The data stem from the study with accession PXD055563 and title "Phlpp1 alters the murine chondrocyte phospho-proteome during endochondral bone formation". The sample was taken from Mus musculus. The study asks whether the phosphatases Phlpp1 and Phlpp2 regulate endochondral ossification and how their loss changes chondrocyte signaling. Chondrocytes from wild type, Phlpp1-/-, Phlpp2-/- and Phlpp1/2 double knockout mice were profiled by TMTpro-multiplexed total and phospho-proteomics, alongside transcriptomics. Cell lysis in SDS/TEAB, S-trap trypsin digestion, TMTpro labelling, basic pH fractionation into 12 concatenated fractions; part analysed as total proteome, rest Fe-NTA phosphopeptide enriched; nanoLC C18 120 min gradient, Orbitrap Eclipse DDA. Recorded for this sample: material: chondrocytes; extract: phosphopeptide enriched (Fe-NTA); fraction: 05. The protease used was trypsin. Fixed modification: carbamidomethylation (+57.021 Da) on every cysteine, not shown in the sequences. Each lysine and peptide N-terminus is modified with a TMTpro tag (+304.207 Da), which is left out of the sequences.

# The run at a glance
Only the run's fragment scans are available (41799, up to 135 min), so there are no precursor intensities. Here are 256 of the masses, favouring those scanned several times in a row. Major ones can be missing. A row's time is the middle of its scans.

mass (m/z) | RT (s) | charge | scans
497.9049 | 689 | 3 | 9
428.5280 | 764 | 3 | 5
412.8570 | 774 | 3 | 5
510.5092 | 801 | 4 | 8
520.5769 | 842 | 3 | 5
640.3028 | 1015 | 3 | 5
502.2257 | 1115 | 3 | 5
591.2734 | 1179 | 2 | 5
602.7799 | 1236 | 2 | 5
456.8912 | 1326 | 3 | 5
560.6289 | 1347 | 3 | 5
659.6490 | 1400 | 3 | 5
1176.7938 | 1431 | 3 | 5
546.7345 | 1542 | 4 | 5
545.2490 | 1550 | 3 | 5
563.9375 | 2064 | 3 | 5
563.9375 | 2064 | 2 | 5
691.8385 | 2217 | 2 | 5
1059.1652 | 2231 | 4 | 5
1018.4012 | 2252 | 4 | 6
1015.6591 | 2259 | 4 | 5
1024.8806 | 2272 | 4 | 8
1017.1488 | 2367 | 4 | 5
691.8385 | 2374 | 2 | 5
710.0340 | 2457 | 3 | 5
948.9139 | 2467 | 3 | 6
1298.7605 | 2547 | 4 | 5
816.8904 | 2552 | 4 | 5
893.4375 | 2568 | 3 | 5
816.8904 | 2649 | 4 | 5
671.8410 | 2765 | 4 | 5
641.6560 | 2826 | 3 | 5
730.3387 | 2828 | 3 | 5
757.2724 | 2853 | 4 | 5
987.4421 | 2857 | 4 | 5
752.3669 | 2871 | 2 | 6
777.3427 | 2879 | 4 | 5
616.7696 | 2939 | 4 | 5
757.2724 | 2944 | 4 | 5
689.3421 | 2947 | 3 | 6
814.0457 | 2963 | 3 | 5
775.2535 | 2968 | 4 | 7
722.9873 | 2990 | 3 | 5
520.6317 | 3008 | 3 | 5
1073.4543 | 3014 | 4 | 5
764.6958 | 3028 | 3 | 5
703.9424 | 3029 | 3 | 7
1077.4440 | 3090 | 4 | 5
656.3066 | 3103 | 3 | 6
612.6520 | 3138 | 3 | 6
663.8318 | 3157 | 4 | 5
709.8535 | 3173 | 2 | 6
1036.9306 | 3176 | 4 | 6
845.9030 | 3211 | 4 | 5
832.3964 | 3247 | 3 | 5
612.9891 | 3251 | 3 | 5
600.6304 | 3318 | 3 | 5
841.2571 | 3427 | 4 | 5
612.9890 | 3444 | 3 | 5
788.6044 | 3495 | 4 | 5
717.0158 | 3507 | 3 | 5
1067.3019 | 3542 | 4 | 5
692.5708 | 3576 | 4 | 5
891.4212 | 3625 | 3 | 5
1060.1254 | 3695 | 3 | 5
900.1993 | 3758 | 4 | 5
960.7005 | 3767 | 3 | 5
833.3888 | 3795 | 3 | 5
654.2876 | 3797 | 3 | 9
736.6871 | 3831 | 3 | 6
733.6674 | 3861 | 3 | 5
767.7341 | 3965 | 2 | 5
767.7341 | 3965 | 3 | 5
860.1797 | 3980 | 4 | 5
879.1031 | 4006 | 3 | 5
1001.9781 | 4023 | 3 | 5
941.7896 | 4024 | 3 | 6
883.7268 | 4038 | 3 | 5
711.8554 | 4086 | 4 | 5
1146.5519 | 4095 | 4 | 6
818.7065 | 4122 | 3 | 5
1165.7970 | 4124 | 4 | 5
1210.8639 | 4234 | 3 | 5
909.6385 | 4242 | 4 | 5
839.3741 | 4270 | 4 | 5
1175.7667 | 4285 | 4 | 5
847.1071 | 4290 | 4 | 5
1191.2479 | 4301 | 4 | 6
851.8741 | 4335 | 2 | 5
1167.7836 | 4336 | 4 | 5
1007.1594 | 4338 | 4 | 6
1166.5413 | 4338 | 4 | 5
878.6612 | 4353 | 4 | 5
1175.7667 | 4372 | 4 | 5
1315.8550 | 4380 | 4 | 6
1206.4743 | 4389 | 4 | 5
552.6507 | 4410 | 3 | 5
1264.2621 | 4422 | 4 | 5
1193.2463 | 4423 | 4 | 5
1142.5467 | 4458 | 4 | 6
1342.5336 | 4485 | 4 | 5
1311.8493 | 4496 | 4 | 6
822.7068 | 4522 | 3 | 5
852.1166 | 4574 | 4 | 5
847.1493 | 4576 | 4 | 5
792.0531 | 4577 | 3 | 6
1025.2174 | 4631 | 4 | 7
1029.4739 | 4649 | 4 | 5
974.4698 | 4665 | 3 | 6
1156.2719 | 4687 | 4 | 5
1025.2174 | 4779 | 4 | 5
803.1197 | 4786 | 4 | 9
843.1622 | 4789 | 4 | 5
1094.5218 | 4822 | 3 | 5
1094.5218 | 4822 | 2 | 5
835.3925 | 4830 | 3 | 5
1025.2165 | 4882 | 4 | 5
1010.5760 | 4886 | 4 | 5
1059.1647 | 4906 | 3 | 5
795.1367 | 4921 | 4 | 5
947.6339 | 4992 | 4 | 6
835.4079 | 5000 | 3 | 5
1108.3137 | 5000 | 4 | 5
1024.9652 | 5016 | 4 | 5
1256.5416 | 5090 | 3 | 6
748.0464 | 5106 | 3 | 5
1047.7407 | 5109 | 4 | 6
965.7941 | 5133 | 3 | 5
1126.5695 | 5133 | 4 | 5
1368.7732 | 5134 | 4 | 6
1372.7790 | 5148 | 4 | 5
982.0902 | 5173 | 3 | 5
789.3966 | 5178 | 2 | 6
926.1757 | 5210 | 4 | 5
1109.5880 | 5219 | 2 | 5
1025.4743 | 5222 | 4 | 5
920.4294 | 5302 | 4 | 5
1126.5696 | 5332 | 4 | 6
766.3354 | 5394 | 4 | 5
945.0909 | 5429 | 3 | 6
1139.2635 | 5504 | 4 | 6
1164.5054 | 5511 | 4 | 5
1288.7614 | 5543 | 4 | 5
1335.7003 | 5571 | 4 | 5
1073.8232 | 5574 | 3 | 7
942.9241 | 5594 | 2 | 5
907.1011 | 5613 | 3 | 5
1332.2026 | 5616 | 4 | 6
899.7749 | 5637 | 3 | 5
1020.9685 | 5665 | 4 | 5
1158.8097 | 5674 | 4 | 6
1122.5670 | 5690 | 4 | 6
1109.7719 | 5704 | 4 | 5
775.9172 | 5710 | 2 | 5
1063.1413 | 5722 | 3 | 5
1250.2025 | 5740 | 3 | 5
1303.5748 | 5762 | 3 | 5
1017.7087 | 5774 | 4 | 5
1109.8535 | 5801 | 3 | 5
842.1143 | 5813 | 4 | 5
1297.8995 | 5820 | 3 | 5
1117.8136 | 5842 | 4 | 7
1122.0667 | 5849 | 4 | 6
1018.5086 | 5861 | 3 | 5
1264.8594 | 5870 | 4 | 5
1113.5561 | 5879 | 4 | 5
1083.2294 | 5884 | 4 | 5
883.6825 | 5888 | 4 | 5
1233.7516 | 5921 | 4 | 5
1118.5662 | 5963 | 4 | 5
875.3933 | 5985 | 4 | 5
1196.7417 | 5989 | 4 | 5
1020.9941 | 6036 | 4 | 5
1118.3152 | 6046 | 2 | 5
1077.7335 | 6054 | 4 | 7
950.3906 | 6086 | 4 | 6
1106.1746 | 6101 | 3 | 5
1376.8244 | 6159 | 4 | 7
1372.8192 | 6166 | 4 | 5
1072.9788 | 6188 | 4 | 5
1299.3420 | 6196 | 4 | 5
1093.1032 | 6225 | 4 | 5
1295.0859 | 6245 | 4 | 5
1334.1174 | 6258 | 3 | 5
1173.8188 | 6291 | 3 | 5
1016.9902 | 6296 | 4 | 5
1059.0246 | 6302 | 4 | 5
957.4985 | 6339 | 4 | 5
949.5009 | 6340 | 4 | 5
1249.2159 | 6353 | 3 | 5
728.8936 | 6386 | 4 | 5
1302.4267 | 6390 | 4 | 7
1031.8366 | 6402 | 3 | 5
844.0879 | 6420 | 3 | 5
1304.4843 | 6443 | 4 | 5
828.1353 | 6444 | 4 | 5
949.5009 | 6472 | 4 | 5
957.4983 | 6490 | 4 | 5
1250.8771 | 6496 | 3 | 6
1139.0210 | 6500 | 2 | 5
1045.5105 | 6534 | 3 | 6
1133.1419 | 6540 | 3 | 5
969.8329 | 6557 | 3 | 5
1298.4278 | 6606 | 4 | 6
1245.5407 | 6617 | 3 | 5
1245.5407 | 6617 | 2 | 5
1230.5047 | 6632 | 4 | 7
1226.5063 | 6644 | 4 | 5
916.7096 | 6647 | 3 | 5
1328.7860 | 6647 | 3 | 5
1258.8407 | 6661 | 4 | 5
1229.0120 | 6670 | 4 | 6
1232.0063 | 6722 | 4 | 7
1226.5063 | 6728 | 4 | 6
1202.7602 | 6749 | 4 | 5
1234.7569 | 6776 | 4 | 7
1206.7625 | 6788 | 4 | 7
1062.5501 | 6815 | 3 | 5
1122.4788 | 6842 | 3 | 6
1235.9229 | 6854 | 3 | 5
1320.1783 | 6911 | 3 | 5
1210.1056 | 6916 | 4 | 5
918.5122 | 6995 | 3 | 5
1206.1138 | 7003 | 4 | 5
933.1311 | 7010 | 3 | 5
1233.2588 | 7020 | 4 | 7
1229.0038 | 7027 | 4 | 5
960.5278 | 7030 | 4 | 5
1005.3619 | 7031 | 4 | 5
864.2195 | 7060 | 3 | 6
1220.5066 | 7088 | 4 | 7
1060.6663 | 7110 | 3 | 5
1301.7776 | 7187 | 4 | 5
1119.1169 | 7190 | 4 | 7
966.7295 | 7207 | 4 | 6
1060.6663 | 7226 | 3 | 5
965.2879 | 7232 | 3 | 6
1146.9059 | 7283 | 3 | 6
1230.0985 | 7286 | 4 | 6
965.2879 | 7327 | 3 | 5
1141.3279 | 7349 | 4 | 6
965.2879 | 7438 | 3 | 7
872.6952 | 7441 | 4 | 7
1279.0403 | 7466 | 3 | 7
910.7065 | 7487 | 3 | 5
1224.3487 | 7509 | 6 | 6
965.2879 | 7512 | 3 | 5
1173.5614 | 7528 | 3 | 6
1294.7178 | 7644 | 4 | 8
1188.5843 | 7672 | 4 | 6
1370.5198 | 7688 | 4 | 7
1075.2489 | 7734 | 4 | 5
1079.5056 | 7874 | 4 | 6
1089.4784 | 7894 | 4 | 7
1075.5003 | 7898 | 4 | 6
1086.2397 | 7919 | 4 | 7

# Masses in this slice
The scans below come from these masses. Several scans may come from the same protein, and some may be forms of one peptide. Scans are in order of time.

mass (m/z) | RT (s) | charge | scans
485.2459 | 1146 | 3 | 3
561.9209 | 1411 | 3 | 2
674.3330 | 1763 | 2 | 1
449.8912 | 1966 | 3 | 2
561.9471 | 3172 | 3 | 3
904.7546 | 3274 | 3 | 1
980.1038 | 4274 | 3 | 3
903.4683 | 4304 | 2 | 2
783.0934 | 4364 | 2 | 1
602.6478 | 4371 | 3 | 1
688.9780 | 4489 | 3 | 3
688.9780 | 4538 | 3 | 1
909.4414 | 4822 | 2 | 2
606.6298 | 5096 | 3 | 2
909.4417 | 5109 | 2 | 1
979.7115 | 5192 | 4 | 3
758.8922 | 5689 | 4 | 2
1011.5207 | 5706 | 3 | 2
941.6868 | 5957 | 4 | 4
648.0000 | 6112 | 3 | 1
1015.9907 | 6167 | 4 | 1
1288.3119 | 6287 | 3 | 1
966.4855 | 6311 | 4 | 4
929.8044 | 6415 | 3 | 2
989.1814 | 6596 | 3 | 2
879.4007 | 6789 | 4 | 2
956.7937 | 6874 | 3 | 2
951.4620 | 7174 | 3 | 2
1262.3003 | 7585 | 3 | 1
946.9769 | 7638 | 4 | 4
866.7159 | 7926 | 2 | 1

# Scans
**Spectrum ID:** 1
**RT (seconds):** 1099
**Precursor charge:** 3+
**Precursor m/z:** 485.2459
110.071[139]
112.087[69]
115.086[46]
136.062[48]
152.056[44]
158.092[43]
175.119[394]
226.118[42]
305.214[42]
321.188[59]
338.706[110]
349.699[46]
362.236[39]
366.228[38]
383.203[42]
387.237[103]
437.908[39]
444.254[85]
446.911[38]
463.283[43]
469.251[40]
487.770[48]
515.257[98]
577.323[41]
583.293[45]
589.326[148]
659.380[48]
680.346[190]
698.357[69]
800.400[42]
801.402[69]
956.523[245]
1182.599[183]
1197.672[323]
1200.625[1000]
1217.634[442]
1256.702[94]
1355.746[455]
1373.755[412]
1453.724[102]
Match: GTGRPNS[+79.9663]PQR
Match confidence: high, 99%
Could also be: none found
From: CD2 antigen cytoplasmic tail-binding protein 2 (Cd2bp2, Q9CWK3)
Peak annotations:
175.119  y1
362.236  b1
463.283  b2
338.706  b4++
387.237  b5++
444.254  b6++
158.092  y1-NH3
383.203  y3-NH3
469.251  y4-H3PO4
583.293  y5-H3PO4
680.346  y6-H3PO4
659.380  b4-NH3
956.523  b7-H3PO4
1453.724  precursor
112.087  R-NH3 immonium
305.214  tag ion

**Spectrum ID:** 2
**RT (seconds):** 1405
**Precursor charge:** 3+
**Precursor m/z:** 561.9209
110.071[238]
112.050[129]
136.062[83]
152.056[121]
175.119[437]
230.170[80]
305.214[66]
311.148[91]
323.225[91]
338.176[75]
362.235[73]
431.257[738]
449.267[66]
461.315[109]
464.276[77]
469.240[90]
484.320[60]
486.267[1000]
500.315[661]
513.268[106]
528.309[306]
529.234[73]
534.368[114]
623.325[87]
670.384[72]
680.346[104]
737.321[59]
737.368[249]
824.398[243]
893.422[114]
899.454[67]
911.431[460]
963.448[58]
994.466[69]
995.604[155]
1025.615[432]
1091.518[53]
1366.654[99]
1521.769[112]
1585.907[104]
Match: GS[+79.9663]PM[+15.9949]SSGGHPVDR
Match confidence: high, 99%
Could also be: none found
From: AP2 associated kinase 1 (Aak1, A0A571BEI2)
Peak annotations:
175.119  y1
486.267  y4
623.325  y5
680.346  y6
737.368  y7
824.398  y8
911.431  y9
362.235  b1
529.234  b2
469.240  y4-NH3
893.422  y9-H2O
994.466  y10-CH4SO
1091.518  y11-CH4SO
431.257  b2-H3PO4
528.309  b3-H3PO4
963.448  b8-H3PO4
110.071  H immonium
305.214  tag ion

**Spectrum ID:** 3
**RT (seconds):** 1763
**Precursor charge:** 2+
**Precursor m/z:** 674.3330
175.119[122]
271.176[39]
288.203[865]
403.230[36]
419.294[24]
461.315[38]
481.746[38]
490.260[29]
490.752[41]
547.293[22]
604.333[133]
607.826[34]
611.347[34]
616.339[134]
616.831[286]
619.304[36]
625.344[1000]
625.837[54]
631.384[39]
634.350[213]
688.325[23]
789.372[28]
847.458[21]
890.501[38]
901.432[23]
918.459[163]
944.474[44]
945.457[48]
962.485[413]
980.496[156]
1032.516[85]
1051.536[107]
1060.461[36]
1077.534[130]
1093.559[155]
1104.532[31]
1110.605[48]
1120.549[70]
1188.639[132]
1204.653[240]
Match: RTS[+79.9663]SEDLR
Match confidence: medium, 80%
Could also be: RT[+79.9663]SSEDLR - very low, 15%
From: Isoform 2 of SLAIN motif-containing protein 2 (Slain2, Q8CI08-2) (or a close relative)
Peak annotations, assuming the first:
175.119  y1
288.203  y2
403.230  y3
619.304  y5
461.315  b1
1060.461  b6
271.176  y2-NH3
688.325  y6-H3PO4
789.372  y7-H3PO4
631.384  b3-H3PO4
847.458  b5-H3PO4
962.485  b6-H3PO4
481.746  b6-H3PO4++
625.344  precursor-H3PO4++

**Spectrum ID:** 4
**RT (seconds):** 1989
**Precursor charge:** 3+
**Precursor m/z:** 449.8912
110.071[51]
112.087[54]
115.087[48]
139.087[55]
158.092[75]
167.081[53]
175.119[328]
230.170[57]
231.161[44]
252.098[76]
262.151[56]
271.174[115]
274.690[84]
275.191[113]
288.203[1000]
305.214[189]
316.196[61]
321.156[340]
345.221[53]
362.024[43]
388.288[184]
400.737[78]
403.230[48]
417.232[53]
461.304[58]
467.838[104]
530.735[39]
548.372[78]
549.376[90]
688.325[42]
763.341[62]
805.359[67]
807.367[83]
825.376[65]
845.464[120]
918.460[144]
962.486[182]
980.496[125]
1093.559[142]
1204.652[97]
Match: RTS[+79.9663]SEDLR
Match confidence: medium, 75%
Could also be: RT[+79.9663]SSEDLR - very low, 15%; RTSS[+79.9663]EDLR - very low, 10%
From: Isoform 2 of SLAIN motif-containing protein 2 (Slain2, Q8CI08-2) (or a close relative)
Peak annotations, assuming the first:
175.119  y1
288.203  y2
403.230  y3
231.161  b1++
530.735  b6++
158.092  y1-NH3
271.174  y2-NH3
688.325  y6-H3PO4
316.196  b3-H3PO4++
962.486  b6-H3PO4
417.232  precursor-H3PO4+++
112.087  R-NH3 immonium
305.214  tag ion

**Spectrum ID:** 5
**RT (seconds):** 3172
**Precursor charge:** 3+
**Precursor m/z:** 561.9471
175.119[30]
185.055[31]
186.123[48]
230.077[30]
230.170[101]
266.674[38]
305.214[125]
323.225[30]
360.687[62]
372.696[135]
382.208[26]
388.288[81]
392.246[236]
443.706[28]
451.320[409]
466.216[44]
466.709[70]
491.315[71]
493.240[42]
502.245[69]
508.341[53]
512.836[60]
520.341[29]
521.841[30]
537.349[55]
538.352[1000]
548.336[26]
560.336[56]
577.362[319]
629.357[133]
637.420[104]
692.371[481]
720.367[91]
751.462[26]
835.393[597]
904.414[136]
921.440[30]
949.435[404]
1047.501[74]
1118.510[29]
Match: SVS[+79.9663]CDNVSK
Match confidence: high, 99%
Could also be: none found
From: Integrator complex subunit 12 (Ints12, Q9D168)
Peak annotations:
451.320  y1
538.352  y2
637.420  y3
751.462  y4
392.246  b1
491.315  b2
520.341  y2-H2O
560.336  b3-H3PO4
720.367  b4-H3PO4
835.393  b5-H3PO4
949.435  b6-H3PO4
230.077  int DN
305.214  tag ion

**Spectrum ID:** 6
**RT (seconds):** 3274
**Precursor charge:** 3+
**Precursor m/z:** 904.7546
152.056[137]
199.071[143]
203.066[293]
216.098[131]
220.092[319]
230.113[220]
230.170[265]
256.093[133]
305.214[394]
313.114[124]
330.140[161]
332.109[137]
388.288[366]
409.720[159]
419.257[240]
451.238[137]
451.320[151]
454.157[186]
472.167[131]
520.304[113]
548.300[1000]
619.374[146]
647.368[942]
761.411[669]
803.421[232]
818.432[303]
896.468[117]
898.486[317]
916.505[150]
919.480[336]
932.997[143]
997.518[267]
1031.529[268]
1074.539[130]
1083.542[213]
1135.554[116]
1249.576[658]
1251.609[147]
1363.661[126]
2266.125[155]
Match: NEVNGTSEDIKS[+79.9663]EGDTQSN
Match confidence: high, 98%
Could also be: none found
From: Luc7-like protein 3 (Luc7l3, Q5SUF2)
Peak annotations:
220.092  y2
419.257  b1
548.300  b2
647.368  b3
761.411  b4
818.432  b5
919.480  b6
1135.554  b8
1363.661  b10
898.486  b11++
203.066  y2-NH3
330.140  y3-H2O
1251.609  y9-H3PO4
932.997  b12-H3PO4++
997.518  b13-H3PO4++
1083.542  b15-H3PO4++
520.304  a2
619.374  a3
216.098  int QS
230.113  int TQ
332.109  int SED
305.214  tag ion

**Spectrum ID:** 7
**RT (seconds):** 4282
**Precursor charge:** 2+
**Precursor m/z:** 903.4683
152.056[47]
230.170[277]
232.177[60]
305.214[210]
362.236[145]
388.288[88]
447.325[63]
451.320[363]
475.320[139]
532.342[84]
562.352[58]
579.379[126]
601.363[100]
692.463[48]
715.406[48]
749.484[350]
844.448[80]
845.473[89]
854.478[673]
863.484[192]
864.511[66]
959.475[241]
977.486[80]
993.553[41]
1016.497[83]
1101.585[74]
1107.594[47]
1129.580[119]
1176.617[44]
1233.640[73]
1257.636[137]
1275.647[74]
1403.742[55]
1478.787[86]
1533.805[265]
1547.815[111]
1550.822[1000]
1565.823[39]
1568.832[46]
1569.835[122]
Match: GLGS[+79.9663]NEDGLQK
Match confidence: high, 99%
Could also be: none found
From: E3 ubiquitin-protein ligase TRIM47 (Trim47, Q8C0E3)
Peak annotations:
451.320  y1
579.379  y2
692.463  y3
749.484  y4
864.511  y5
993.553  y6
1107.594  y7
362.236  b1
475.320  b2
532.342  b3
562.352  y2-NH3
1176.617  y8-H3PO4
1233.640  y9-H3PO4
601.363  b4-H3PO4
715.406  b5-H3PO4
844.448  b6-H3PO4
959.475  b7-H3PO4
1016.497  b8-H3PO4
1129.580  b9-H3PO4
1257.636  b10-H3PO4
447.325  a2
854.478  precursor-H3PO4++
305.214  tag ion

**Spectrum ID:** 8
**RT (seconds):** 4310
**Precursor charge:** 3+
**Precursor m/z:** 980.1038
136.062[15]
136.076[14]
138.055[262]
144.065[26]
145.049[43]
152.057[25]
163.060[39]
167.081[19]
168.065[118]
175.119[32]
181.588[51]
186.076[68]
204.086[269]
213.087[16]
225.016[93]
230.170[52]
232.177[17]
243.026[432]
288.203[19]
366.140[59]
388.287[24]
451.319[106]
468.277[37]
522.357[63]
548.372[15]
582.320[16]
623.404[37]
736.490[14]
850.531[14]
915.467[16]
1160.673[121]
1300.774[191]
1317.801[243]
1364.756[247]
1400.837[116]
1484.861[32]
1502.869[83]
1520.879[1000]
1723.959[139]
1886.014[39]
Match: none found

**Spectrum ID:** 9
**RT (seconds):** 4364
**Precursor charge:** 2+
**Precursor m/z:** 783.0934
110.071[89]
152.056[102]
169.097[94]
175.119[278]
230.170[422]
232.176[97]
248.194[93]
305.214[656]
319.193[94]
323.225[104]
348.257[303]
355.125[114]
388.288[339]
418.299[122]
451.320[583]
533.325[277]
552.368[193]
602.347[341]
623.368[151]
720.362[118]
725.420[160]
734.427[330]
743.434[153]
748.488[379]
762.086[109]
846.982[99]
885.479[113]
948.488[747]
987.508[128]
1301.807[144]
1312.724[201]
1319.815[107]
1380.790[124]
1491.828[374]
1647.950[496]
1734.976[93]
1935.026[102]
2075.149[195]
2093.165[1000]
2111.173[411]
Match: none found

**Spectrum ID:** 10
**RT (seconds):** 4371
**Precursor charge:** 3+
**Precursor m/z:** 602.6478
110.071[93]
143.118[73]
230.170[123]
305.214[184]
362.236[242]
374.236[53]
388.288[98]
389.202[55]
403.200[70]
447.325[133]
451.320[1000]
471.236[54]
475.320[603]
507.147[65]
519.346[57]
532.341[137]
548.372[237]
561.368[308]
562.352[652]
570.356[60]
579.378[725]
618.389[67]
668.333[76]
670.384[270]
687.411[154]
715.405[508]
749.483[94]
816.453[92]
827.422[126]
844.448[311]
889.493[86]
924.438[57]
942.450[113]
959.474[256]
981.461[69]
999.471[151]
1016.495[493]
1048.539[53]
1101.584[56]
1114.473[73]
The same neutral mass as scan 7, at another charge. Recurring here: scan 7's b1, b2, b3, y1, y2 and y4.
Match: GLGS[+79.9663]NEDGLQK
Match confidence: high, 99%
Could also be: none found
From: E3 ubiquitin-protein ligase TRIM47 (Trim47, Q8C0E3)
Peak annotations:
451.320  y1
579.378  y2
749.483  y4
362.236  b1
475.320  b2
532.341  b3
1114.473  b8
561.368  y2-H2O
562.352  y2-NH3
715.405  b5-H3PO4
844.448  b6-H3PO4
959.474  b7-H3PO4
1016.495  b8-H3PO4
447.325  a2
305.214  tag ion

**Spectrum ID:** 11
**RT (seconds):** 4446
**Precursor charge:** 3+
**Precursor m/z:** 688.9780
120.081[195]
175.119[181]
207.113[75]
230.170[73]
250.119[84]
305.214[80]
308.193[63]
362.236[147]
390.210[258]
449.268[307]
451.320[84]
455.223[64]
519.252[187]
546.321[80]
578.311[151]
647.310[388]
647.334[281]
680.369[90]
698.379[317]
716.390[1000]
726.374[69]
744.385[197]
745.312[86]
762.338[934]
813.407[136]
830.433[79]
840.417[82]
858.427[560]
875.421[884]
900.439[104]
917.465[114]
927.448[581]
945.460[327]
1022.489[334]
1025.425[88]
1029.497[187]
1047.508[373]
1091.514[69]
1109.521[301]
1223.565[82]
Match: GSES[+79.9663]PNSFLDQESQR
Match confidence: high, 99%
Could also be: none found
From: Connector enhancer of kinase suppressor of ras 3 (Cnksr3, Q8BMA3)
Peak annotations:
175.119  y1
390.210  y3
519.252  y4
647.310  y5
762.338  y6
875.421  y7
1022.489  y8
1109.521  y9
1223.565  y10
362.236  b1
449.268  b2
578.311  b3
745.312  b4
1091.514  y9-H2O
647.334  b4-H3PO4
744.385  b5-H3PO4
858.427  b6-H3PO4
945.460  b7-H3PO4
1025.425  b7-H2O
120.081  F immonium
305.214  tag ion

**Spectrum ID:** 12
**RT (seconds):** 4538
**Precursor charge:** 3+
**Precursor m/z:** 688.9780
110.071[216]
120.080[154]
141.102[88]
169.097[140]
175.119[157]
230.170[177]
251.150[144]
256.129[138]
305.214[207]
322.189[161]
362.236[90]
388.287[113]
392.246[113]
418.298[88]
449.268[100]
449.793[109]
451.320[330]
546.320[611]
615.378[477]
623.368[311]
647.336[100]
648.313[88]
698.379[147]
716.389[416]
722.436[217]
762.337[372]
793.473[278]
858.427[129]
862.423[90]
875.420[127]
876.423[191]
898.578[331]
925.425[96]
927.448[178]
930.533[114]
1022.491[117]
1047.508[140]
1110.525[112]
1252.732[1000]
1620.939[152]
Same precursor as scan 11, but 2 min later. Shared peaks include that scan's b1, b2, y1, y6, y7 and y8.
Match: GSES[+79.9663]PNSFLDQESQR
Match confidence: medium, 80%
Could also be: GSESPNS[+79.9663]FLDQESQR - very low, 15%
From: Connector enhancer of kinase suppressor of ras 3 (Cnksr3, Q8BMA3)
Peak annotations, assuming the first:
175.119  y1
762.337  y6
875.420  y7
1022.491  y8
362.236  b1
449.268  b2
647.336  b4-H3PO4
858.427  b6-H3PO4
120.080  F immonium
305.214  tag ion

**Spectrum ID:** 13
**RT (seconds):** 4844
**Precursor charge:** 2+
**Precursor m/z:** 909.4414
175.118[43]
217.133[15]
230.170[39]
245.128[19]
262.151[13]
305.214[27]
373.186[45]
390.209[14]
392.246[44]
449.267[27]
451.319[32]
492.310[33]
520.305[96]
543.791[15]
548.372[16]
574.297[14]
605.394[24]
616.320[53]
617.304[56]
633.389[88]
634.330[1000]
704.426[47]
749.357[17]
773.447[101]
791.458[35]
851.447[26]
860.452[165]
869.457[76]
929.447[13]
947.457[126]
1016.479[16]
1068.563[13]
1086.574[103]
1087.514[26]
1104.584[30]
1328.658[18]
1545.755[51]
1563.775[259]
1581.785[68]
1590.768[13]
Match: SGALAS[+79.9663]PTDPFQSR
Match confidence: fairly high, 95%
Could also be: none found
From: E3 ubiquitin-protein ligase TRIM47 (Trim47, Q8C0E3)
Peak annotations:
175.118  y1
262.151  y2
390.209  y3
634.330  y5
749.357  y6
947.457  y8
392.246  b1
449.267  b2
520.305  b3
633.389  b4
704.426  b5
373.186  y3-NH3
616.320  y5-H2O
617.304  y5-NH3
929.447  y8-H2O
1016.479  y9-H3PO4
1087.514  y10-H3PO4
1328.658  y13-H3PO4
773.447  b6-H3PO4
1086.574  b9-H3PO4
492.310  a3
605.394  a4
860.452  precursor-H3PO4++
217.133  int PF-CO
245.128  int PF
305.214  tag ion

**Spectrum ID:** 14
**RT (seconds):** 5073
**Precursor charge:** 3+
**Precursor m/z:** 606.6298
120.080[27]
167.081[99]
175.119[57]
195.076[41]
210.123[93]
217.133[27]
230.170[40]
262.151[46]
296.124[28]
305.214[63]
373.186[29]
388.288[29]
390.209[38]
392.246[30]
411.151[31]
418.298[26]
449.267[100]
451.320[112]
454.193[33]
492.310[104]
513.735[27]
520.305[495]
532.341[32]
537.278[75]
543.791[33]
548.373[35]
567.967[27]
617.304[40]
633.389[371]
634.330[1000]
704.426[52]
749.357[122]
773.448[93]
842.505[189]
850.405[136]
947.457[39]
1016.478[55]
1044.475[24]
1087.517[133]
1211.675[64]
Same neutral mass as scan 13, at another charge, but 4 min later. Shared peaks include scan 13's b4, b5, y1, y2, y3, y5, y6 and y8.
Match: SGALAS[+79.9663]PTDPFQSR
Match confidence: high, 99%
Could also be: none found
From: E3 ubiquitin-protein ligase TRIM47 (Trim47, Q8C0E3)
Peak annotations:
175.119  y1
262.151  y2
390.209  y3
537.278  y4
634.330  y5
749.357  y6
850.405  y7
947.457  y8
392.246  b1
449.267  b2
520.305  b3
633.389  b4
704.426  b5
373.186  y3-NH3
617.304  y5-NH3
1016.478  y9-H3PO4
1087.517  y10-H3PO4
773.448  b6-H3PO4
492.310  a3
120.080  F immonium
305.214  tag ion

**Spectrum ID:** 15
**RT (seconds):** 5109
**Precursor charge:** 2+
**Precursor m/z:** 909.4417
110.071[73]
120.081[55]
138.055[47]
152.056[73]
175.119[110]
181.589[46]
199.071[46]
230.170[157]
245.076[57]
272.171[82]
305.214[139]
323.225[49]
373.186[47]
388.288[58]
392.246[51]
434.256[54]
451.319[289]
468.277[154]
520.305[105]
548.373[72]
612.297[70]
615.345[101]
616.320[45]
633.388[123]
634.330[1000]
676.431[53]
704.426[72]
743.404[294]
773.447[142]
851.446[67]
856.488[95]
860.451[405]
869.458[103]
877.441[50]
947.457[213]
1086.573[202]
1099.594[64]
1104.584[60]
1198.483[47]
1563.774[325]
Same precursor as scan 13, but 4 min later. The peaks in common include scan 13's b1, b3, b4, b5, y1, y5 and y8.
Match: SGALAS[+79.9663]PTDPFQSR
Match confidence: high, 99%
Could also be: none found
From: E3 ubiquitin-protein ligase TRIM47 (Trim47, Q8C0E3)
Peak annotations:
175.119  y1
634.330  y5
947.457  y8
392.246  b1
520.305  b3
633.388  b4
704.426  b5
373.186  y3-NH3
616.320  y5-H2O
773.447  b6-H3PO4
1086.573  b9-H3PO4
676.431  a5
860.451  precursor-H3PO4++
120.081  F immonium
305.214  tag ion

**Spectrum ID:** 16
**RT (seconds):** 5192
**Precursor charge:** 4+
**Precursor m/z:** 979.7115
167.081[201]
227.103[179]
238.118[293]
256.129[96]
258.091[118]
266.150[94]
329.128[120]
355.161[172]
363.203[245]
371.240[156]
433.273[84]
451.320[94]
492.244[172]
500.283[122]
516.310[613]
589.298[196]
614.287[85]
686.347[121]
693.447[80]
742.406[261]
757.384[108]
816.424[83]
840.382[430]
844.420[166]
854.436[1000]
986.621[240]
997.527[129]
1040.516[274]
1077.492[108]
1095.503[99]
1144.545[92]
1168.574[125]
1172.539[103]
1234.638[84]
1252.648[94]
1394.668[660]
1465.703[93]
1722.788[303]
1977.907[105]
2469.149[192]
Match: GAT[+79.9663]PEPSAPSAPPPAPEPSAPCAPEQWPAGEEPVR
Match confidence: high, 99%
Could also be: none found
From: E3 ubiquitin-protein ligase TRIM47 (Trim47, Q8C0E3)
Peak annotations:
371.240  y3
500.283  y4
686.347  y6
757.384  y7
854.436  y8
1040.516  y9
1168.574  y10
1394.668  y12
1465.703  y13
1722.788  y15
1977.907  y18
2469.149  y23
433.273  b2
614.287  b3
840.382  b5
1095.503  b8
516.310  b3-H3PO4
742.406  b5-H3PO4
997.527  b8-H3PO4
1077.492  b8-H2O
1252.648  b11-H3PO4
227.103  int PE
238.118  int PSA-H2O
256.129  int PSA
258.091  int PC
266.150  int APP
329.128  int APC
355.161  int PEQ
363.203  int APPP
492.244  int PPAPE
589.298  int PPPAPE

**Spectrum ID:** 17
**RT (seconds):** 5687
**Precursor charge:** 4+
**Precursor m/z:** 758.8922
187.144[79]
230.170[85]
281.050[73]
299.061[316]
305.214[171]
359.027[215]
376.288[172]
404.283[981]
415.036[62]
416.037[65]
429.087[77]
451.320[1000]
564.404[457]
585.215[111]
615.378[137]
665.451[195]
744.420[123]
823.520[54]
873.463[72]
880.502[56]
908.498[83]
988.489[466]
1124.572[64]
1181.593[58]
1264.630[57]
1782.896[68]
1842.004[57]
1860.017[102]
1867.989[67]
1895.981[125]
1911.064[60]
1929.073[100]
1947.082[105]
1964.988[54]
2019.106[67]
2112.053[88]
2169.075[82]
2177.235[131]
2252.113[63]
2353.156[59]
Match: VPNEEDPS[+79.9663]LDRPFISEGTTLK
Match confidence: medium, 75%
Could also be: VPNEEDPSLDRPFIS[+79.9663]EGTTLK - very low, 25%
From: TGF-beta receptor type-1 (Tgfbr1, Q64729)
Peak annotations, assuming the first:
451.320  y1
564.404  y2
665.451  y3
823.520  y5
404.283  b1
615.378  b3
744.420  b4
873.463  b5
988.489  b6
1947.082  y15-H3PO4
1782.896  b13-H3PO4
1895.981  b14-H3PO4
2112.053  b16-H3PO4
2169.075  b17-H3PO4
376.288  a1
585.215  int PNEED
305.214  tag ion

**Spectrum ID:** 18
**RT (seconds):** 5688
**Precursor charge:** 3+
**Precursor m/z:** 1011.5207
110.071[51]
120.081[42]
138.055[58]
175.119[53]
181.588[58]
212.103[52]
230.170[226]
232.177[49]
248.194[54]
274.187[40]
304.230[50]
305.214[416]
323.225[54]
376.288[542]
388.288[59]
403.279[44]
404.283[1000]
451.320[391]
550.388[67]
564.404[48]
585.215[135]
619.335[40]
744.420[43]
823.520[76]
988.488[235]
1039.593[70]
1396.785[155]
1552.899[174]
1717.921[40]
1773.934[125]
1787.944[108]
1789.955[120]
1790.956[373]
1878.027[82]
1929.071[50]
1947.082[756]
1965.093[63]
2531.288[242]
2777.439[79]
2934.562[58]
Match: VPNEEDPS[+79.9663]LDRPFISEGTTLK
Match confidence: fairly high, 90%
Could also be: none found
From: TGF-beta receptor type-1 (Tgfbr1, Q64729)
Peak annotations:
451.320  y1
564.404  y2
823.520  y5
1039.593  y7
1552.899  y11
404.283  b1
744.420  b4
988.488  b6
1947.082  y15-H3PO4
2531.288  y20-H3PO4
376.288  a1
212.103  int PN
585.215  int PNEED
120.081  F immonium
305.214  tag ion

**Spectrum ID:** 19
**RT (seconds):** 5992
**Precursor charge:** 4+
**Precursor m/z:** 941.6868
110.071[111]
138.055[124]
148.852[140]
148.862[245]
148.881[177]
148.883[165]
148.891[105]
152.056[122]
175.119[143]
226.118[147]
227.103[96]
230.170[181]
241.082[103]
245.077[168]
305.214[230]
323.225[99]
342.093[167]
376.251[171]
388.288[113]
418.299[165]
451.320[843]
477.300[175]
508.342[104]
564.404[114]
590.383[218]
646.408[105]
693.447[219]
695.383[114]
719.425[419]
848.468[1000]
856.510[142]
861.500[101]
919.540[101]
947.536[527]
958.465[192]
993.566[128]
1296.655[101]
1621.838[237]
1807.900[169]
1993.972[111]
Match: ATIEEVPS[+79.9663]EDEGEDAADGVEDLDHYELK
Match confidence: high, 99%
Could also be: none found
From: Expressed sequence AA414768 (AA414768, A0ABJ3HP67)
Peak annotations:
451.320  y1
564.404  y2
693.447  y3
856.510  y4
993.566  y5
1621.838  y11
1807.900  y13
1993.972  y15
376.251  b1
477.300  b2
590.383  b3
719.425  b4
848.468  b5
947.536  b6
919.540  a6
245.077  int ED
110.071  H immonium
305.214  tag ion

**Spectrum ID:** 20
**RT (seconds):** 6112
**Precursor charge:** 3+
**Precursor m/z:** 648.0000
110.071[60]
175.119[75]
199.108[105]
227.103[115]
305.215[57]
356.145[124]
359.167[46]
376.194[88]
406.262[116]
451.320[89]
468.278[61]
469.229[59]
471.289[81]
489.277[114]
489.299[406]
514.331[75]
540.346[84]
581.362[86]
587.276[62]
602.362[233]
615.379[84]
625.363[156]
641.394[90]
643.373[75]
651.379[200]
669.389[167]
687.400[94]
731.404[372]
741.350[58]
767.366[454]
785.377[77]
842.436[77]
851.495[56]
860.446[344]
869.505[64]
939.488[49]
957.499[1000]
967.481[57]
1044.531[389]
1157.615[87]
Match: TT[+79.9663]PTLSPEELLNSR
Match confidence: high, 98%
Could also be: none found
From: Krueppel-like factor 4 (Klf4, Q60793)
Peak annotations:
175.119  y1
376.194  y3
489.277  y4
602.362  y5
731.404  y6
860.446  y7
957.499  y8
1044.531  y9
1157.615  y10
406.262  b1
587.276  b2
785.377  b4
359.167  y3-NH3
842.436  y7-H2O
939.488  y8-H2O
489.299  b2-H3PO4
687.400  b4-H3PO4
767.366  b4-H2O
967.481  b6-H2O
199.108  int PT
227.103  int PE
356.145  int PEE
469.229  int PEEL
305.215  tag ion

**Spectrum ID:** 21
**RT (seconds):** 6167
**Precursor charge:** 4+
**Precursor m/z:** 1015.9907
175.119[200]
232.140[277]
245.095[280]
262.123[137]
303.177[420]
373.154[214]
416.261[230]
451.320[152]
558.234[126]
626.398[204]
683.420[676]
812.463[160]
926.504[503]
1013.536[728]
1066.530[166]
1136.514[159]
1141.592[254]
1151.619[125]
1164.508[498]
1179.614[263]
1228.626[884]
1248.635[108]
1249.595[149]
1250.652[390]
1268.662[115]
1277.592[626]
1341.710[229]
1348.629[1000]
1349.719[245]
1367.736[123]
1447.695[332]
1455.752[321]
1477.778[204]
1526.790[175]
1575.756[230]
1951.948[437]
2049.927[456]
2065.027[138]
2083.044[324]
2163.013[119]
Match: RS[+79.9663]MEEFLAVQGSSQDLPM[+15.9949]QANLSQSNEGPLLAGR
Match confidence: high, 99%
Could also be: none found
From: AP2 associated kinase 1 (Aak1, A0A571BEI2)
Peak annotations:
175.119  y1
232.140  y2
303.177  y3
416.261  y4
626.398  y6
683.420  y7
812.463  y8
926.504  y9
1013.536  y10
1141.592  y11
1228.626  y12
1341.710  y13
1455.752  y14
1526.790  y15
1164.508  b6
1277.592  b7
1348.629  b8
1447.695  b9
1575.756  b10
2049.927  b15
2163.013  b16
1066.530  b6-H3PO4
1179.614  b7-H3PO4
1250.652  b8-H3PO4
1349.719  b9-H3PO4
1477.778  b10-H3PO4
1951.948  b15-H3PO4
2065.027  b16-H3PO4
1136.514  a6
1249.595  a7
245.095  int PM[+15.9949]
373.154  int PM[+15.9949]Q
558.234  int PM[+15.9949]QAN

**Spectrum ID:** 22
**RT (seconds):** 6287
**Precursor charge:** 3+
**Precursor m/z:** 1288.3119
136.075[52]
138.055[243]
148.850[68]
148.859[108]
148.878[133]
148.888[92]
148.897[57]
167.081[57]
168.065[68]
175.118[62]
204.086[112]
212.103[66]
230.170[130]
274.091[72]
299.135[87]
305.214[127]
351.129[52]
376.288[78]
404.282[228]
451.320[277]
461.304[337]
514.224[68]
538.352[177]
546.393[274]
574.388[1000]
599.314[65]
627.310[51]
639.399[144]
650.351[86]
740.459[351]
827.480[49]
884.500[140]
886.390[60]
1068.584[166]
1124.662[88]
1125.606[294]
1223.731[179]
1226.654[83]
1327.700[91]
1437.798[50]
Match: VGLPS[+79.9663]PSSLVPGGSSQLSGNGNSATTGPSGSTTSK picked at isotope +1
Match confidence: low, 50%
Could also be: VGLPSPS[+79.9663]SLVPGGSSQLSGNGNSATTGPSGSTTSK picked at isotope +1 - very low, 15%; VGLPSPSS[+79.9663]LVPGGSSQLSGNGNSATTGPSGSTTSK picked at isotope +1 - very low, 10%; VGLPSPSSLVPGGS[+79.9663]SQLSGN[+0.9840]GNSATTGPSGSTTSK - very low, 10%; other - very low, 15%
From: Integrator complex subunit 12 (Ints12, Q9D168)
Peak annotations, assuming the first:
451.320  y1
538.352  y2
639.399  y3
827.480  y5
884.500  y6
1068.584  y8
1125.606  y9
1226.654  y10
1327.700  y11
404.282  b1
461.304  b2
574.388  b3
1124.662  b9-H3PO4
1223.731  b10-H3PO4
376.288  a1
546.393  a3
212.103  int PGG
299.135  int PGGS
514.224  int PGGSSQ
305.214  tag ion

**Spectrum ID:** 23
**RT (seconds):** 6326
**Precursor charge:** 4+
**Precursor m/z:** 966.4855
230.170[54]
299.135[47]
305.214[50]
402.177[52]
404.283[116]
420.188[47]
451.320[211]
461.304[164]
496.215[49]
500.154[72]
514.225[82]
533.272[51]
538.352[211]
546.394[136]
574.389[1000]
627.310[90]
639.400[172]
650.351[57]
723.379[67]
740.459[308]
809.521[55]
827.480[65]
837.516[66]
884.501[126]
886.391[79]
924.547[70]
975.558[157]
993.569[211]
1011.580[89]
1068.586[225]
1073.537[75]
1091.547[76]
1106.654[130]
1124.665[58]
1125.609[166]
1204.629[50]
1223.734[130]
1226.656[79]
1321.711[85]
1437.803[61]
Match: VGLPSPS[+79.9663]SLVPGGSSQLSGN[+0.9840]GNSATTGPSGSTTSK
Match confidence: low, 60%
Could also be: VGLPS[+79.9663]PSSLVPGGSSQLSGNGNSATTGPSGSTTSK picked at isotope +1 - very low, 15%; VGLPSPS[+79.9663]SLVPGGSSQLSGNGN[+0.9840]SATTGPSGSTTSK - very low, 10%; other - very low, 15%
From: Integrator complex subunit 12 (Ints12, Q9D168)
Peak annotations, assuming the first:
451.320  y1
538.352  y2
639.400  y3
827.480  y5
884.501  y6
1068.586  y8
1125.609  y9
1226.656  y10
404.283  b1
461.304  b2
574.389  b3
1321.711  b10
837.516  b6-H2O
924.547  b7-H3PO4
1011.580  b8-H3PO4
1091.547  b8-H2O
1124.665  b9-H3PO4
1204.629  b9-H2O
1223.734  b10-H3PO4
546.394  a3
299.135  int PGGS
514.225  int PGGSSQ
305.214  tag ion

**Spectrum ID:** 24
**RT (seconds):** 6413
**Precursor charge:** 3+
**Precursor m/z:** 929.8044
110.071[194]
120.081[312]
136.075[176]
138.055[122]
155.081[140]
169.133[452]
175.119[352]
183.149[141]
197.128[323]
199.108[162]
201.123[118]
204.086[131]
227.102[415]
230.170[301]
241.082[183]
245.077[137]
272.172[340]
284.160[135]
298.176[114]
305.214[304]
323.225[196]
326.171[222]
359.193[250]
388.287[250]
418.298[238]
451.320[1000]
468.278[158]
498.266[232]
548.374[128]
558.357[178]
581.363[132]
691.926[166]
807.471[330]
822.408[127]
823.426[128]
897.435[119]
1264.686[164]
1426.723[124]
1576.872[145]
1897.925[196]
Match: unidentified

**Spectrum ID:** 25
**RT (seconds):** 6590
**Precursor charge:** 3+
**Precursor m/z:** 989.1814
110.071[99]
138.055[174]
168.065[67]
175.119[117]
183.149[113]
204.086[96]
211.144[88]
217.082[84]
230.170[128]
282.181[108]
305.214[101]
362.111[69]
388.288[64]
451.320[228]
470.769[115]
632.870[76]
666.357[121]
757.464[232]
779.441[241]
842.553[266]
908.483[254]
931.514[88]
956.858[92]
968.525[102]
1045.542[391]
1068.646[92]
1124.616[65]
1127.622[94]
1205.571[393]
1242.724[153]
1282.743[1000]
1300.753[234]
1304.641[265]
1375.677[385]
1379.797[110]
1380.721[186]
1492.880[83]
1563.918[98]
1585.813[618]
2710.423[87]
Match: RLS[+79.9663]NLPTVDPIAVCHELYNTIR
Match confidence: high, 99%
Could also be: none found
From: Protein polybromo-1 (Pbrm1, Q8BSQ9)
Peak annotations:
175.119  y1
666.357  y5
779.441  y6
908.483  y7
1045.542  y8
1205.571  y9
1304.641  y10
1375.677  y11
1585.813  y13
968.525  b5
1380.721  b9
757.464  b4-H3PO4
1068.646  b7-H3PO4
1282.743  b9-H3PO4
1379.797  b10-H3PO4
1492.880  b11-H3PO4
1563.918  b12-H3PO4
183.149  int LP-CO
211.144  int LP
282.181  int PIA
110.071  H immonium
305.214  tag ion

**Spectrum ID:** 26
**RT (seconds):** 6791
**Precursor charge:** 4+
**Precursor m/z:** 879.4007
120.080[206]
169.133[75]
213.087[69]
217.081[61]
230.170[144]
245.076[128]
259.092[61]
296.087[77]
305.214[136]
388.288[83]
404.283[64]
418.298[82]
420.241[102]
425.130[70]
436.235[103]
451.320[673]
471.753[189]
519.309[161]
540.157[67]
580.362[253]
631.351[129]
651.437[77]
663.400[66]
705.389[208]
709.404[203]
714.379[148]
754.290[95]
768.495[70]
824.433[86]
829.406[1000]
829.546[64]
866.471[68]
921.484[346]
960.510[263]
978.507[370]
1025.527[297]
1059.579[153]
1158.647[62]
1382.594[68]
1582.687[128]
Match: DFFDPVES[+79.9663]DEDITGVDEELGPDEEK
Match confidence: fairly high, 85%
Could also be: other - very low, 15%
From: U3 small nucleolar ribonucleoprotein protein MPP10 (Mphosph10, Q810V0)
Peak annotations:
451.320  y1
580.362  y2
709.404  y3
824.433  y4
921.484  y5
978.507  y6
420.241  b1
714.379  b3
829.406  b4
1025.527  b6
1582.687  b11-H3PO4
213.087  int DP
217.081  int DE-CO
245.076  int DE
259.092  int EE
120.080  F immonium
305.214  tag ion

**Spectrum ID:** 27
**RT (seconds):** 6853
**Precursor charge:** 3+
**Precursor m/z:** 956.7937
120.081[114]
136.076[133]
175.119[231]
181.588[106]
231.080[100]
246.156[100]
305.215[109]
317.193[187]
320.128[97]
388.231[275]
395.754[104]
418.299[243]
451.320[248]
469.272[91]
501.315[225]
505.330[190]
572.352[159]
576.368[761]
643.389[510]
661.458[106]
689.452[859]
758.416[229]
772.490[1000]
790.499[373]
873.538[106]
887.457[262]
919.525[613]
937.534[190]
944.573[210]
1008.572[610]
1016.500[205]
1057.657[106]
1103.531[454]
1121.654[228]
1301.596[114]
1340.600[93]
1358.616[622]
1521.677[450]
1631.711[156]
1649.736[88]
Match: LSAITM[+15.9949]ALQYGS[+79.9663]ESEEDAALAAAR
Match confidence: fairly high, 95%
Could also be: none found
From: Protein polybromo-1 (Pbrm1, Q8BSQ9)
Peak annotations:
175.119  y1
246.156  y2
317.193  y3
388.231  y4
501.315  y5
572.352  y6
643.389  y7
758.416  y8
887.457  y9
1016.500  y10
1103.531  y11
418.299  b1
505.330  b2
576.368  b3
689.452  b4
790.499  b5
937.534  b6
1008.572  b7
1121.654  b8
1301.596  y13-H3PO4
1358.616  y14-H3PO4
1521.677  y15-H3PO4
1649.736  y16-H3PO4
772.490  b5-H2O
873.538  b6-CH4SO
919.525  b6-H2O
944.573  b7-CH4SO
1057.657  b8-CH4SO
661.458  a4
320.128  int TM[+15.9949]A
136.076  Y immonium
305.215  tag ion

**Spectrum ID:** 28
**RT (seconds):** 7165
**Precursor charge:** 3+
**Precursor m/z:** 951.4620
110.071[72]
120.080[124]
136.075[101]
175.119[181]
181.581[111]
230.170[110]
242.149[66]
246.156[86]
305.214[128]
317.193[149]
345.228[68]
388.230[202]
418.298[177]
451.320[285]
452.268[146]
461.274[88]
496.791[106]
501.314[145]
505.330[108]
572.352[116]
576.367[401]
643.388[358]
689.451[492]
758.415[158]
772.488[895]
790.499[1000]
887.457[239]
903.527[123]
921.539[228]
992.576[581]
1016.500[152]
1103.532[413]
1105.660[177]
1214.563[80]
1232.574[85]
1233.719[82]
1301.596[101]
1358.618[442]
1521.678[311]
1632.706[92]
Compared with scan 27, the neutral mass is about 16.00 Da lighter. Recurring here: that scan's y4, y5, y6, y7, y8, y9, y10 and y11. Shifted by that mass: that scan's b6 to 921.539, b7 to 992.576, b8 to 1105.660.
Match: LSAITMALQYGS[+79.9663]ESEEDAALAAAR
Match confidence: high, 99%
Could also be: none found
From: Protein polybromo-1 (Pbrm1, Q8BSQ9)
Peak annotations:
175.119  y1
246.156  y2
317.193  y3
388.230  y4
501.314  y5
572.352  y6
643.388  y7
758.415  y8
887.457  y9
1016.500  y10
1103.532  y11
1232.574  y12
418.298  b1
505.330  b2
576.367  b3
689.451  b4
790.499  b5
921.539  b6
992.576  b7
1105.660  b8
1233.719  b9
1214.563  y12-H2O
1301.596  y13-H3PO4
1358.618  y14-H3PO4
1521.678  y15-H3PO4
772.488  b5-H2O
903.527  b6-H2O
242.149  int LQ
136.075  Y immonium
305.214  tag ion

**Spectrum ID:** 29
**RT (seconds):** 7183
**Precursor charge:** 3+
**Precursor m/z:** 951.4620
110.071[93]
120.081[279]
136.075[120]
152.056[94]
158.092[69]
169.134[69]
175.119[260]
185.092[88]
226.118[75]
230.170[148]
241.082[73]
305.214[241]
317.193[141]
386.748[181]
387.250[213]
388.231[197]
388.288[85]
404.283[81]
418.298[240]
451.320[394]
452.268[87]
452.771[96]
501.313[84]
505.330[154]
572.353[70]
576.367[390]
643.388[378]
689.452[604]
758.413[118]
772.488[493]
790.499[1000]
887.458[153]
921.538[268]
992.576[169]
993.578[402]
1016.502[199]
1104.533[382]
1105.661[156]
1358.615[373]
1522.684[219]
Same precursor as scan 28 and at about the same time. A modification may sit on another residue here, which would move the fragments between the two sites. Recurring here: scan 28's y3, y4, y5, y6, y7, y8, y9 and y10.
Match: LSAITMALQYGSES[+79.9663]EEDAALAAAR
Match confidence: medium, 70%
Could also be: LSAITMALQYGS[+79.9663]ESEEDAALAAAR - very low, 30%
From: Protein polybromo-1 (Pbrm1, Q8BSQ9)
Peak annotations, assuming the first:
175.119  y1
317.193  y3
388.231  y4
501.313  y5
572.353  y6
643.388  y7
758.413  y8
887.458  y9
1016.502  y10
418.298  b1
505.330  b2
576.367  b3
689.452  b4
790.499  b5
921.538  b6
992.576  b7
1105.661  b8
158.092  y1-NH3
1358.615  y14-H3PO4
772.488  b5-H2O
136.075  Y immonium
305.214  tag ion

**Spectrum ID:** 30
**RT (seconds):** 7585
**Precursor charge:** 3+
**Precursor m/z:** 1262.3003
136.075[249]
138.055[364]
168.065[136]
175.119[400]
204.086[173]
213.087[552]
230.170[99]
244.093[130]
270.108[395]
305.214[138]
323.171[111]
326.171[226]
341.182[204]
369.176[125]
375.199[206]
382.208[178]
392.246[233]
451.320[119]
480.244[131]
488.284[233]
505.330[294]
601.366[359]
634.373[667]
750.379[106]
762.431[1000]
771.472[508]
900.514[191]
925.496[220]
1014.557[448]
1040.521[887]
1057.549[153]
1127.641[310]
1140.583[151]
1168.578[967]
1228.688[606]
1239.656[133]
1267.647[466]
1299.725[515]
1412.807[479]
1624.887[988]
Match: SLEQYDQVPDGVS[+79.9663]GTSLPDLATLNEGILLAER
Match confidence: low, 40%
Could also be: SLEQYDQVPDGVSGTS[+79.9663]LPDLATLNEGILLAER - very low, 35%; SLEQYDQVPDGVSGT[+79.9663]SLPDLATLNEGILLAER - very low, 20%
From: Epidermal growth factor receptor substrate 15-like 1 (Eps15l1, Q60902)
Peak annotations, assuming the first:
175.119  y1
375.199  y3
488.284  y4
601.366  y5
771.472  y7
900.514  y8
1014.557  y9
1127.641  y10
1228.688  y11
1299.725  y12
1412.807  y13
1624.887  y15
392.246  b1
505.330  b2
634.373  b3
762.431  b4
925.496  b5
1040.521  b6
1168.578  b7
1267.647  b8
1140.583  a7
1239.656  a8
213.087  int PD
244.093  int DQ
270.108  int PDG
326.171  int LPD
369.176  int VPDG
136.075  Y immonium
305.214  tag ion

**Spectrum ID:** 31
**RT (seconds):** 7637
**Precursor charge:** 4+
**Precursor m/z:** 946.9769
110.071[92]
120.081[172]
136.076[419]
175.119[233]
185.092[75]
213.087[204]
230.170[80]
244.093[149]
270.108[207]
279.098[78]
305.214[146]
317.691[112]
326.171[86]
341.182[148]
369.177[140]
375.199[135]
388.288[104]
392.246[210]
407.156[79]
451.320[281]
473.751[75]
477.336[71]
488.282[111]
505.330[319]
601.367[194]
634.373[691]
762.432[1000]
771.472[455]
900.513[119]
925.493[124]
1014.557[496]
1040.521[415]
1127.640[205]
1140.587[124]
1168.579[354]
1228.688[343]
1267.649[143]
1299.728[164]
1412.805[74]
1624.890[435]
Match: SLEQYDQVPDGVS[+79.9663]GTSLPDLATLNEGILLAER
Match confidence: low, 40%
Could also be: SLEQYDQVPDGVSGTS[+79.9663]LPDLATLNEGILLAER - very low, 35%; SLEQYDQVPDGVSGT[+79.9663]SLPDLATLNEGILLAER - very low, 20%
From: Epidermal growth factor receptor substrate 15-like 1 (Eps15l1, Q60902)
Peak annotations, assuming the first:
175.119  y1
375.199  y3
488.282  y4
601.367  y5
771.472  y7
900.513  y8
1014.557  y9
1127.640  y10
1228.688  y11
1299.728  y12
1412.805  y13
1624.890  y15
392.246  b1
505.330  b2
634.373  b3
762.432  b4
925.493  b5
1040.521  b6
1168.579  b7
1267.649  b8
477.336  a2
1140.587  a7
185.092  int PD-CO
213.087  int PD
244.093  int DQ
270.108  int PDG
279.098  int YD
326.171  int LPD
369.177  int VPDG
407.156  int QYD
136.076  Y immonium
305.214  tag ion

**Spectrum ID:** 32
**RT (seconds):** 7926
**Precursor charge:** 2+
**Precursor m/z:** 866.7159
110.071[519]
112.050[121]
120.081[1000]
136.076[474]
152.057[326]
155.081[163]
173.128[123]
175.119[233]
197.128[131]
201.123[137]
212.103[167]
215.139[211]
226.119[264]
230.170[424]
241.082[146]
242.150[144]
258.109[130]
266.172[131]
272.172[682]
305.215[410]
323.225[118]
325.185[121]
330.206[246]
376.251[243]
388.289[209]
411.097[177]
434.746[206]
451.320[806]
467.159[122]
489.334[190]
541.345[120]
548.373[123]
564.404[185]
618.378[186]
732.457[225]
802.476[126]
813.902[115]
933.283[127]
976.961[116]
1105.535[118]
Match: unassigned

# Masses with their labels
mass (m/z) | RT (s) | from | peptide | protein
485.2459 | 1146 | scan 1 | GTGRPNS[+79.9663]PQR | Cd2bp2
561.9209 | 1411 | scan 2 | GS[+79.9663]PM[+15.9949]SSGGHPVDR | Aak1
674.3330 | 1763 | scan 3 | RTS[+79.9663]SEDLR (site uncertain) | Slain2 (or a close relative)
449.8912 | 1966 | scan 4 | RTS[+79.9663]SEDLR (site uncertain) | Slain2 (or a close relative)
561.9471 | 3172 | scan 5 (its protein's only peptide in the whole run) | SVS[+79.9663]CDNVSK | Ints12 (rests on one peptide)
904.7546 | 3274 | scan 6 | NEVNGTSEDIKS[+79.9663]EGDTQSN | Luc7l3
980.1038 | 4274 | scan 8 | unassigned | -
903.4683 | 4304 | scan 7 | GLGS[+79.9663]NEDGLQK | Trim47
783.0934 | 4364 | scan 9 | unassigned | -
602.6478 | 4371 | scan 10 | GLGS[+79.9663]NEDGLQK | Trim47
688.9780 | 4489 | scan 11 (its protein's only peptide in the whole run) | GSES[+79.9663]PNSFLDQESQR | Cnksr3 (rests on one peptide)
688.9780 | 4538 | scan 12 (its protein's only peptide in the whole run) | GSES[+79.9663]PNSFLDQESQR (site uncertain) | Cnksr3 (rests on one peptide)
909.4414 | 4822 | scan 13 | SGALAS[+79.9663]PTDPFQSR | Trim47
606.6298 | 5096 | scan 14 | SGALAS[+79.9663]PTDPFQSR | Trim47
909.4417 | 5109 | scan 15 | SGALAS[+79.9663]PTDPFQSR | Trim47
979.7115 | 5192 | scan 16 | GAT[+79.9663]PEPSAPSAPPPAPEPSAPCAPEQWPAGEEPVR | Trim47
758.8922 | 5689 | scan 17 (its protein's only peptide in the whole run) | VPNEEDPS[+79.9663]LDRPFISEGTTLK (site uncertain) | Tgfbr1 (rests on one peptide)
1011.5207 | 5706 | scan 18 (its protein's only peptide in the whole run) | VPNEEDPS[+79.9663]LDRPFISEGTTLK | Tgfbr1 (rests on one peptide)
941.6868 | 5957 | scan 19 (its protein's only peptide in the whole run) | ATIEEVPS[+79.9663]EDEGEDAADGVEDLDHYELK | Expressed sequence AA414768 (A0ABJ3HP67) (rests on one peptide)
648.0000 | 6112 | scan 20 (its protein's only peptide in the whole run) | TT[+79.9663]PTLSPEELLNSR | Klf4 (rests on one peptide)
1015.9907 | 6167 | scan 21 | RS[+79.9663]MEEFLAVQGSSQDLPM[+15.9949]QANLSQSNEGPLLAGR | Aak1
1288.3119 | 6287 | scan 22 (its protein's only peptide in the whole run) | VGLPS[+79.9663]PSSLVPGGSSQLSGNGNSATTGPSGSTTSK picked at isotope +1 (modification uncertain) | Ints12 (rests on one peptide)
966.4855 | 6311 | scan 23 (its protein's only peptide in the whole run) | VGLPSPS[+79.9663]SLVPGGSSQLSGN[+0.9840]GNSATTGPSGSTTSK (modification uncertain) | Ints12 (rests on one peptide)
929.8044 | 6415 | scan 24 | unassigned | -
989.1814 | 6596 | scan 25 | RLS[+79.9663]NLPTVDPIAVCHELYNTIR | Pbrm1
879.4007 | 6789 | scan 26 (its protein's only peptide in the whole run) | DFFDPVES[+79.9663]DEDITGVDEELGPDEEK | Mphosph10 (rests on one peptide)
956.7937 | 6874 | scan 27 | LSAITM[+15.9949]ALQYGS[+79.9663]ESEEDAALAAAR | Pbrm1
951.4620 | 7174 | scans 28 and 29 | LSAITMALQYGS[+79.9663]ESEEDAALAAAR | Pbrm1
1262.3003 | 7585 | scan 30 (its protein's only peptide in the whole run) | SLEQYDQVPDGVS[+79.9663]GTSLPDLATLNEGILLAER (site uncertain) | Eps15l1 (rests on one peptide)
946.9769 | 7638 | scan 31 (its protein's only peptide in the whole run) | SLEQYDQVPDGVS[+79.9663]GTSLPDLATLNEGILLAER (site uncertain) | Eps15l1 (rests on one peptide)
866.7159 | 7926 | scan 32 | unassigned | -

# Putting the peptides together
- Scans 2 and 21: 2 peptides of AP2 associated kinase 1 (Aak1, A0A571BEI2). These scans cover residues 329-362 and 403-415 of its 510 residues.
- Scans 5, 22 and 23: 2 peptides of Integrator complex subunit 12 (Ints12, Q9D168). These scans cover residues 375-418 of its 461 residues.
- Scans 7, 10, 13, 14, 15 and 16: 3 peptides of E3 ubiquitin-protein ligase TRIM47 (Trim47, Q8C0E3). These scans cover residues 98-132, 390-400 and 586-599 of its 641 residues.
- Scans 25, 27, 28 and 29: 2 peptides of Protein polybromo-1 (Pbrm1, Q8BSQ9). These scans cover residues 37-58 and 342-365 of its 1634 residues.